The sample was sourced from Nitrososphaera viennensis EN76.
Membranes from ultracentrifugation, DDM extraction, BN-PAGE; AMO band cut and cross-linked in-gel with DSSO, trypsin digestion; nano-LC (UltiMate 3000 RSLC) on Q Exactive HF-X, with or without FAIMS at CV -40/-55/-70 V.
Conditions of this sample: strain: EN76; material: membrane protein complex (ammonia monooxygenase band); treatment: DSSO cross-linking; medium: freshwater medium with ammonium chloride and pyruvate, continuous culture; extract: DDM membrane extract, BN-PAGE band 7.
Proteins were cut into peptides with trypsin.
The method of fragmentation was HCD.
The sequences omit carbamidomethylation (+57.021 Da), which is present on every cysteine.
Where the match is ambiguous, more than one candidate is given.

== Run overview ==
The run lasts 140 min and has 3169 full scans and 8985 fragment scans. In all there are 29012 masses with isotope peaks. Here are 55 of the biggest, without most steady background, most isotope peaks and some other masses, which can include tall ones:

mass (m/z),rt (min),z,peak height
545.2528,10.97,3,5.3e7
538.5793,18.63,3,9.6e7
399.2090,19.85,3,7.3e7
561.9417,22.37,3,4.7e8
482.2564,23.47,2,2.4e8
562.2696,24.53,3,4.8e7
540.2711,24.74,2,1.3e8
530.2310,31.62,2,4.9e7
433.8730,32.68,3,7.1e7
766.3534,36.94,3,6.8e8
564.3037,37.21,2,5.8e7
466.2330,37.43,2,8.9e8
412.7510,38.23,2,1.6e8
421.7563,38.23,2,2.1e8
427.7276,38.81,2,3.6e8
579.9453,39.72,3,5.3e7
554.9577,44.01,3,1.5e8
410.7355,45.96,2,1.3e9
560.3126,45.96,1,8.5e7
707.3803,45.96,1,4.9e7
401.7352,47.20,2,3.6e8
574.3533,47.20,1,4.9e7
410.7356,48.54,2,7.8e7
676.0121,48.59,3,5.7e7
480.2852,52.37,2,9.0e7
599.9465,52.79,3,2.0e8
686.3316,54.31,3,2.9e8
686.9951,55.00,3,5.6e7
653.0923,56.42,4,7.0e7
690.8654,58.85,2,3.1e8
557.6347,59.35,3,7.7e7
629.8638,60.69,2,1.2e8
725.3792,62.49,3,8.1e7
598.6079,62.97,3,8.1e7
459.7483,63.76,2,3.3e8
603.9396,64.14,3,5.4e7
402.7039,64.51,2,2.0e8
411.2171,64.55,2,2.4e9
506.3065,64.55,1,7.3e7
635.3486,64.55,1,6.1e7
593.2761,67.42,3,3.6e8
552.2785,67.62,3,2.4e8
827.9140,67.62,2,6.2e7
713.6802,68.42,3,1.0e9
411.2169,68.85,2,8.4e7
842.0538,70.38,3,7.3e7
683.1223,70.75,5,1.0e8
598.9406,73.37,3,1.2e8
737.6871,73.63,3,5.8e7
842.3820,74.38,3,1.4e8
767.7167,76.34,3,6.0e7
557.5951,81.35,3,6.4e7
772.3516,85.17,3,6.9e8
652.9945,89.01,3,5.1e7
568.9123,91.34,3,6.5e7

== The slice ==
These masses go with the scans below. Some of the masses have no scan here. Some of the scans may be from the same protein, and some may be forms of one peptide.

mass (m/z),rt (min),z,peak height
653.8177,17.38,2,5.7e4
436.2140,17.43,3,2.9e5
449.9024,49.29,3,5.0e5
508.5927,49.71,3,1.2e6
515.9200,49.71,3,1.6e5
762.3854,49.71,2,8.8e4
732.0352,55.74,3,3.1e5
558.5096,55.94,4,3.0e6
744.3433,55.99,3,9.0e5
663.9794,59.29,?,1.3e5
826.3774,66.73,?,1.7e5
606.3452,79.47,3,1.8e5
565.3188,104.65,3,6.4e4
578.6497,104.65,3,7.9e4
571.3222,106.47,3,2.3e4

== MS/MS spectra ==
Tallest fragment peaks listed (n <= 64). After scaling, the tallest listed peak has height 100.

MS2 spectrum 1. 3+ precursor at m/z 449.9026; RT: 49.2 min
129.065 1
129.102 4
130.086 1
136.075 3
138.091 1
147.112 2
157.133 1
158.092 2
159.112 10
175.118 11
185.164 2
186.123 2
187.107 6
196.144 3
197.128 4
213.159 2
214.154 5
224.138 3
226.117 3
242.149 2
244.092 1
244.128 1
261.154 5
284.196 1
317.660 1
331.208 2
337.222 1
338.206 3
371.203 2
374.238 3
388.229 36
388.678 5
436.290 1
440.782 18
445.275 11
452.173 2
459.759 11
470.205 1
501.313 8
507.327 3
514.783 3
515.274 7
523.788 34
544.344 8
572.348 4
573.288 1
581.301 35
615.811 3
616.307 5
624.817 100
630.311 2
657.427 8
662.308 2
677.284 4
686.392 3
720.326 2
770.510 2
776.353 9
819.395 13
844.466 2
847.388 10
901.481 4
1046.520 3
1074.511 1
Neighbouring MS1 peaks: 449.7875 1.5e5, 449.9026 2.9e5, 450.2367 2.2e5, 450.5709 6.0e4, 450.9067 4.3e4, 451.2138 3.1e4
Interpreted peaks:
158.092	y1-NH3+
159.112	a2+
175.118	y1+
187.107	b2+
226.117	int. QP
242.149	int. AIG
331.208	y3+
371.203	y4-NH3+
388.229	y4+
452.173	b4+
501.313	y5+
572.348	y6+
581.301	y11++
615.811	y12-H2O++
616.307	y12-NH3++
624.817	y12++
662.308	b6+
686.392	y7+
776.353	b7+
819.395	a8+
847.388	b8+
1046.520	a11+
1074.511	b11+
Ranking:
  VSDQPINAIGGVR with a sodium ion in place of a proton (+21.982 Da) (unlocalised) (confidence 90%)
Protein: A-type ATP synthase subunit E (atpE, A0A060HIZ5)

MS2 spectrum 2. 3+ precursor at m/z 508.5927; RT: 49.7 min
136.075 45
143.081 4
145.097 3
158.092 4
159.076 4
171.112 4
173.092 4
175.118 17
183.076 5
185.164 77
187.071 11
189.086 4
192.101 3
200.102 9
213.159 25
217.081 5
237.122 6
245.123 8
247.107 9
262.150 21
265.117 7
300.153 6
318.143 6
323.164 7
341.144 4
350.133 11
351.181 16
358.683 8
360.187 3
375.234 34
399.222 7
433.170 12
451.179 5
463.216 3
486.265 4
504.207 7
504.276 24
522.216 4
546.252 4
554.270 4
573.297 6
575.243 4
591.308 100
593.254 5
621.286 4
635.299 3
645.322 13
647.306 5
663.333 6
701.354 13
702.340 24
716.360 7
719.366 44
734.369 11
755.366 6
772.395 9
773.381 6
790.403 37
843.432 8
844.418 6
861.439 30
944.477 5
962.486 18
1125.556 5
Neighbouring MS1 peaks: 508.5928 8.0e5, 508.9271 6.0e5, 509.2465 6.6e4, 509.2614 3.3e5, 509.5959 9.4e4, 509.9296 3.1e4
Interpreted peaks:
136.075	imm. Y
143.081	int. AA
145.097	int. TA-CO
158.092	y1-NH3+
159.076	int. GE-CO
171.112	int. IG
173.092	int. TA
175.118	y1+
185.164	a2+
187.071	int. GE
189.086	int. SE-CO
200.102	int. AQ
213.159	b2+
217.081	int. SE
237.122	int. YT-CO
245.123	y2-NH3+
247.107	int. YT-H2O
262.150	y2+
265.117	int. YT
300.153	int. IGE
350.133	int. GEY
351.181	y6-H2O++
360.187	y6++
375.234	y3+
399.222	b4+
451.179	int. GEYT
463.216	int. IGEY
486.265	y4-H2O+
504.276	y4+
554.270	y10-H2O++
573.297	y5-H2O+
591.308	y5+
645.322	b6-H2O+
647.306	y12-H2O++
663.333	b6+
701.354	y6-H2O+
702.340	y6-NH3+
716.360	b7-H2O+
719.366	y6+
734.369	b7+
772.395	y7-H2O+
773.381	y7-NH3+
790.403	y7+
843.432	y8-H2O+
844.418	y8-NH3+
861.439	y8+
944.477	y9-H2O+
962.486	y9+
1125.556	y10+
Ranking:
  VIGEYTAAQSEISR (confidence 99%)
Protein: Putative Uncharacterized membrane-associated protein (NVIE_015120, A0A060HRC9)

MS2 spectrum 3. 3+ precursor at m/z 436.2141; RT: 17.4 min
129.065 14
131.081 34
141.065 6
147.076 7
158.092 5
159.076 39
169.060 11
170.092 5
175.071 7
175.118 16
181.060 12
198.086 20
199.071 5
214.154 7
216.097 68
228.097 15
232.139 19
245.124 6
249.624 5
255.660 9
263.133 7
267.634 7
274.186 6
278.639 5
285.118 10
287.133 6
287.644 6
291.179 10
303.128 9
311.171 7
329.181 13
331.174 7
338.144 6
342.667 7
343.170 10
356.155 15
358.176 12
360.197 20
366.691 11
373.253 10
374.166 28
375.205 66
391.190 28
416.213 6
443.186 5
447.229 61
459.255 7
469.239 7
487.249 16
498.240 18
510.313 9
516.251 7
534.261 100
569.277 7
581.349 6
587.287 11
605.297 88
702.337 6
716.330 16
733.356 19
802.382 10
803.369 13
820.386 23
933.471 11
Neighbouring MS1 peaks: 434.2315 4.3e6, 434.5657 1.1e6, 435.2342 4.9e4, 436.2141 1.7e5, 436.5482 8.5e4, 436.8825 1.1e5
Interpreted peaks:
131.081	a2+
141.065	b2-H2O+
147.076	int. SS-CO
158.092	y1-NH3+
159.076	b2+
175.071	int. SS
175.118	y1+
198.086	int. SQ-H2O
216.097	int. SQ
228.097	b3-H2O+
232.139	y2+
267.634	y5++
285.118	int. SSQ-H2O
287.133	int. SQA
303.128	int. SSQ
311.171	int. SQI-H2O
329.181	int. SQI
343.170	y3-NH3+
356.155	b4-H2O+
358.176	y7-H2O++
360.197	y3+
374.166	b4+
416.213	int. SSQI
447.229	y4+
459.255	a5+
469.239	b5-H2O+
487.249	b5+
516.251	y5-H2O+
534.261	y5+
587.287	y6-H2O+
605.297	y6+
702.337	b7+
716.330	y7-NH3+
733.356	y7+
802.382	y8-H2O+
820.386	y8+
933.471	y9+
Ranking:
  ASSQISQASSQGR (confidence 99%)
Protein: Putative Uncharacterized membrane-associated protein (NVIE_015120, A0A060HRC9)

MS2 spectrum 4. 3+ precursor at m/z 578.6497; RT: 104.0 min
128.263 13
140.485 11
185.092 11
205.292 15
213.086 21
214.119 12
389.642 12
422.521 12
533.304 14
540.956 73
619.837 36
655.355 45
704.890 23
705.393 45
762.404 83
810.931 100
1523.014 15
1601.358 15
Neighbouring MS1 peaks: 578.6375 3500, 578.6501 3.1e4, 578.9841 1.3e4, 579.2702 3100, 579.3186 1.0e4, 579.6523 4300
Interpreted peaks:
185.092	int. PD-CO
213.086	int. PD
533.304	y5+
540.956	y16+++
619.837	y12++
655.355	y13++
704.890	y14++
762.404	y15++
810.931	y16++
Ranking:
  LPDVAGVVVEVTALSSR + a sodium ion in place of a proton (+21.982 Da) (site open) (confidence 40%)
  something else (confidence 60%)
Protein: Putative mechanosensitive ion channel MscS (mscS, A0A060HKT3), if the peptide is right

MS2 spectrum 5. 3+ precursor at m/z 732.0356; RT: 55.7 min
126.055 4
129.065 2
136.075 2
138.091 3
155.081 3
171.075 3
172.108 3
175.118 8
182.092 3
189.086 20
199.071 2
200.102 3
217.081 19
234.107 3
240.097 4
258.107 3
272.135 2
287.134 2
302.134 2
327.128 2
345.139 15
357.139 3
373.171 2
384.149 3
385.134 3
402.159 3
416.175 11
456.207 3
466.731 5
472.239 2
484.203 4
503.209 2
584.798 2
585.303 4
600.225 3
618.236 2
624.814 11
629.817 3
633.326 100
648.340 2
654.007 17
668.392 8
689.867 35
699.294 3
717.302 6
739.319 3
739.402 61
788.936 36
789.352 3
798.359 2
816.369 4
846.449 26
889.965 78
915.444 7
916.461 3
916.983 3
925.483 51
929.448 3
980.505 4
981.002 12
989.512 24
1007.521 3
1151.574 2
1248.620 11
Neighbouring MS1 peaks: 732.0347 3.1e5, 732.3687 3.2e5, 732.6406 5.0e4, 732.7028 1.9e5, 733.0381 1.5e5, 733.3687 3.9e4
Interpreted peaks:
172.108	int. QA-CO
175.118	y1+
189.086	a2+
199.071	b2-H2O+
200.102	int. QA
217.081	b2+
240.097	int. EQ-H2O
258.107	int. EQ
272.135	y2-NH3+
287.134	int. QAS
302.134	int. SDV
327.128	b3-H2O+
345.139	b3+
373.171	int. ASDV
402.159	int. QASD
416.175	b4+
503.209	b5+
584.798	y9++
600.225	b6-H2O+
618.236	b6+
624.814	y10-NH3++
633.326	y10++
689.867	y11++
699.294	b7-H2O+
717.302	b7+
739.402	y12++
788.936	y13++
798.359	b8-H2O+
816.369	b8+
846.449	y14++
889.965	y15++
915.444	y7+
925.483	y16++
929.448	b9+
980.505	y17-H2O++
981.002	y17-NH3++
989.512	y17++
1151.574	y9-NH3+
1248.620	y10-NH3+
Ranking:
  SEQASDVVLPPRPQWSQNR (confidence 99%)
Protein: Transcription termination factor FttA (fttA, A0A060HNU8)

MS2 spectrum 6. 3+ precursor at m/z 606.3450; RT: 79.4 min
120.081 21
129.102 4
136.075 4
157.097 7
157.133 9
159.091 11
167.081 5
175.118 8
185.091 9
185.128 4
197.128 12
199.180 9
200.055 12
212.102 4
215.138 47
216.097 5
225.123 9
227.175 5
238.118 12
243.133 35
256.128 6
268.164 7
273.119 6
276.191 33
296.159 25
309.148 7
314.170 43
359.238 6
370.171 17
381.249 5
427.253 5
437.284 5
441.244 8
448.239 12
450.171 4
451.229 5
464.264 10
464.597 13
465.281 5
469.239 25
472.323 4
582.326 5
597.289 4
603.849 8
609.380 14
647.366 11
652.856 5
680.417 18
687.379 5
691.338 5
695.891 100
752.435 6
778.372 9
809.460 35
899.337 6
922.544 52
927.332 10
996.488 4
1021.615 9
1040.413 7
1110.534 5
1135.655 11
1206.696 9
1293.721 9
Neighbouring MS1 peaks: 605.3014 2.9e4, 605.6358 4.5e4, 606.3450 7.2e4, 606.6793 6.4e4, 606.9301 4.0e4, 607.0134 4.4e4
Interpreted peaks:
157.097	int. PS-CO
157.133	int. IA-CO
167.081	int. PS-H2O
175.118	y1+
185.091	int. PS
185.128	int. IA
199.180	int. II-CO
215.138	a2+
225.123	b2-H2O+
227.175	int. II
238.118	int. PSA-H2O
243.133	b2+
256.128	int. PSA
273.119	int. SAN
296.159	b3-H2O+
314.170	b3+
359.238	y3+
370.171	int. PSAN
427.253	b4+
451.229	int. IEAH
469.239	int. PSANV
472.323	y4+
582.326	int. PSANVI
603.849	y11++
609.380	y5+
647.366	y12++
680.417	y6+
687.379	y13-NH3++
695.891	y13++
752.435	y14++
809.460	y7+
922.544	y8+
1021.615	y9+
1135.655	y10+
1206.696	y11+
1293.721	y12+
Ranking:
  EIAIPSANVIEAHIIAR (confidence 99%)
Protein: Zinc-ribbon domain-containing protein (NVIE_018880, A0A060HRI8)

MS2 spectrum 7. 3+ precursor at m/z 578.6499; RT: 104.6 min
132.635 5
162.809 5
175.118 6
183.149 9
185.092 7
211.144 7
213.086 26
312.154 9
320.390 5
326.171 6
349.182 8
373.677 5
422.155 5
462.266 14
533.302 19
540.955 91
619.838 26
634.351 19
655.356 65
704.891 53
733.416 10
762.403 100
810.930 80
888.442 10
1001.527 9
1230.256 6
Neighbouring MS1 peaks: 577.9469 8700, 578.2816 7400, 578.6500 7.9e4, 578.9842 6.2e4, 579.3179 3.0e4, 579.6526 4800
Interpreted peaks:
175.118	y1+
183.149	a2+
185.092	int. PD-CO
211.144	b2+
213.086	int. PD
312.154	int. PDV
326.171	b3+
349.182	y3+
462.266	y4+
533.302	y5+
540.955	y16+++
619.838	y12++
634.351	y6+
655.356	y13++
704.891	y14++
733.416	y7+
762.403	y15++
810.930	y16++
1001.527	b10+
Ranking:
  LPDVAGVVVEVTALSSR with a sodium ion in place of a proton (+21.982 Da) (unlocalised) (confidence 90%)
Protein: Putative mechanosensitive ion channel MscS (mscS, A0A060HKT3)

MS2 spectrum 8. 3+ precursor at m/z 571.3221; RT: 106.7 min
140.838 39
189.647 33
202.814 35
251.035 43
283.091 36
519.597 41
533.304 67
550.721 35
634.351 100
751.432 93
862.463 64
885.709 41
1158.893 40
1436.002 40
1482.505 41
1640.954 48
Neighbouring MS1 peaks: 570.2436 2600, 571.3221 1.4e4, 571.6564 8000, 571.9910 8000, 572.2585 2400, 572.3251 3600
Interpreted peaks:
533.304	y5+
634.351	y6+
751.432	b8+
862.463	y8+
Ranking:
  LPDVAGVVVEVTALSSR (confidence 90%)
Protein: Putative mechanosensitive ion channel MscS (mscS, A0A060HKT3)

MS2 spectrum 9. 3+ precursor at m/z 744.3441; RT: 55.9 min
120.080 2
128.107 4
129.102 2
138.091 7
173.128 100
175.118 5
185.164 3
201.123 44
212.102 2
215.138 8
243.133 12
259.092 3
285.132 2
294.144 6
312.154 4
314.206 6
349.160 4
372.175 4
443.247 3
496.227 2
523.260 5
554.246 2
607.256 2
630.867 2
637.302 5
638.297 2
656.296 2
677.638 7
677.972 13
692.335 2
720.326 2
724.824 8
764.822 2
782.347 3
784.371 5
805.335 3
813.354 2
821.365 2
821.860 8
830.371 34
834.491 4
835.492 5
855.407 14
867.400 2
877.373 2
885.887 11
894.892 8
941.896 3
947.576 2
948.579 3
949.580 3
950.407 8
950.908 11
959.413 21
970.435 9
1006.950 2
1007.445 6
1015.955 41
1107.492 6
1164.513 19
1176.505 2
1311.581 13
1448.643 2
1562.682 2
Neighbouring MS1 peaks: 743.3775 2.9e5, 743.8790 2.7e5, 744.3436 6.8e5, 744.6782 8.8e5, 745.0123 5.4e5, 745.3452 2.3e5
Interpreted peaks:
120.080	imm. F
173.128	a2+
175.118	y1+
201.123	b2+
212.102	int. PN
215.138	int. IE-CO
243.133	int. IE
259.092	int. EE
285.132	int. HF
314.206	b3+
349.160	int. PNH
372.175	int. IEE
443.247	b4+
496.227	int. PNHF
523.260	y4+
554.246	y9++
637.302	y5+
656.296	y11++
677.638	y17+++
677.972	y17+++ isotope
724.824	y12++
784.371	y6+
821.365	y14-H2O++
821.860	y14-NH3++
830.371	y14++
855.407	y7+
885.887	y15-H2O++
894.892	y15++
950.407	y16-H2O++
950.908	y16-NH3++
959.413	y16++
970.435	y8+
1006.950	y17-H2O++
1007.445	y17-NH3++
1015.955	y17++
1107.492	y9+
1164.513	y10+
1311.581	y11+
1448.643	y12+
1562.682	y13+
Ranking:
  TVIEEPNHFGHDAFNSFNR (confidence 99%)
Protein: Large ribosomal subunit protein uL15 (rpl15p, A0A060HG71)

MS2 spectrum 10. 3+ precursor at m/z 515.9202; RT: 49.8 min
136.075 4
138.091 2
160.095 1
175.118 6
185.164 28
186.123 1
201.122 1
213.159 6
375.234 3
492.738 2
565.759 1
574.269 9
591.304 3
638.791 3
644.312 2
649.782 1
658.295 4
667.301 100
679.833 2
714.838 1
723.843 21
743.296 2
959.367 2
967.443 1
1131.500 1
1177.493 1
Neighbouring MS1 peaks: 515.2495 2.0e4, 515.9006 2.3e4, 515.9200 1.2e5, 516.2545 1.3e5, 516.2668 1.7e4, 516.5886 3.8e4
Compared with scan 2, this peptide measures about 21.98 Da heavier. Recurring here: that scan's b2+, y1+ and y3+.
Interpreted peaks:
136.075	imm. Y
175.118	y1+
185.164	a2+
201.122	int. IS
213.159	b2+
375.234	y3+
492.738	y9++
565.759	y10-NH3++
574.269	y10++
638.791	y11++
658.295	y12-H2O++
667.301	y12++
714.838	y13-H2O++
723.843	y13++
967.443	y9-NH3+
Ranking:
  VIGEYTAAQSEISR with a sodium ion in place of a proton (+21.982 Da) (unlocalised) (confidence 90%)
Protein: Putative Uncharacterized membrane-associated protein (NVIE_015120, A0A060HRC9)

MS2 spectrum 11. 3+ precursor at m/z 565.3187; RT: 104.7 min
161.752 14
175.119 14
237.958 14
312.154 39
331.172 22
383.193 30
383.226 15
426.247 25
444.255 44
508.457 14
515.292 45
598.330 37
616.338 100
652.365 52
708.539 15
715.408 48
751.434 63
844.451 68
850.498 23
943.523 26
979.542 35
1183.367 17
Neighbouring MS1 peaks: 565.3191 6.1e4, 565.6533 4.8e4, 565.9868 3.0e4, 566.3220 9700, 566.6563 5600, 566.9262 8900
Interpreted peaks:
175.119	y1+
312.154	int. PDV
331.172	y3+
383.193	int. PDVA
426.247	y4-H2O+
444.255	y4+
515.292	y5+
598.330	y6-H2O+
616.338	y6+
652.365	b7+
715.408	y7+
751.434	b8+
844.451	y8+
850.498	b9+
943.523	y9+
979.542	b10+
Ranking:
  LPDVAGVVVEVTALS(-18.01)SR (confidence 45%)
  LPDVAGVVVEVTALSS(-18.01)R (confidence 45%)
Protein: Putative mechanosensitive ion channel MscS (mscS, A0A060HKT3)

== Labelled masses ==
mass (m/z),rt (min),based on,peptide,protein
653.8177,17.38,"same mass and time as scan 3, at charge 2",ASSQISQASSQGR,Putative Uncharacterized membrane-associated protein (A0A060HRC9)
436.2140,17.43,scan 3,ASSQISQASSQGR,Putative Uncharacterized membrane-associated protein (A0A060HRC9)
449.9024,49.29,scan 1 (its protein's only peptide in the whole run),VSDQPINAIGGVR with a sodium ion in place of a proton (+21.982 Da) (unlocalised),atpE (rests on one peptide)
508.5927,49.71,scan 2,VIGEYTAAQSEISR,Putative Uncharacterized membrane-associated protein (A0A060HRC9)
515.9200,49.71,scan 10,VIGEYTAAQSEISR with a sodium ion in place of a proton (+21.982 Da) (unlocalised),Putative Uncharacterized membrane-associated protein (A0A060HRC9)
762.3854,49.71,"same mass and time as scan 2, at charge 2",VIGEYTAAQSEISR,Putative Uncharacterized membrane-associated protein (A0A060HRC9)
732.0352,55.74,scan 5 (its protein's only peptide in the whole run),SEQASDVVLPPRPQWSQNR,fttA (rests on one peptide)
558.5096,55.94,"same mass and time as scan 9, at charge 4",TVIEEPNHFGHDAFNSFNR,rpl15p
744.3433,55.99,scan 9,TVIEEPNHFGHDAFNSFNR,rpl15p
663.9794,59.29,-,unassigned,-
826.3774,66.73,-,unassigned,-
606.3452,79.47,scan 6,EIAIPSANVIEAHIIAR,Zinc-ribbon domain-containing protein (A0A060HRI8)
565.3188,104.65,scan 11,LPDVAGVVVEVTALS(-18.01)SR (site uncertain),mscS
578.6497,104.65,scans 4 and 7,LPDVAGVVVEVTALSSR with a sodium ion in place of a proton (+21.982 Da) (unlocalised),mscS
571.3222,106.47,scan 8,LPDVAGVVVEVTALSSR,mscS

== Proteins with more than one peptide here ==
- Scans 2, 3 and 10: 2 peptides of Putative Uncharacterized membrane-associated protein (NVIE_015120, A0A060HRC9). These scans cover residues 264-290 of its 512 residues.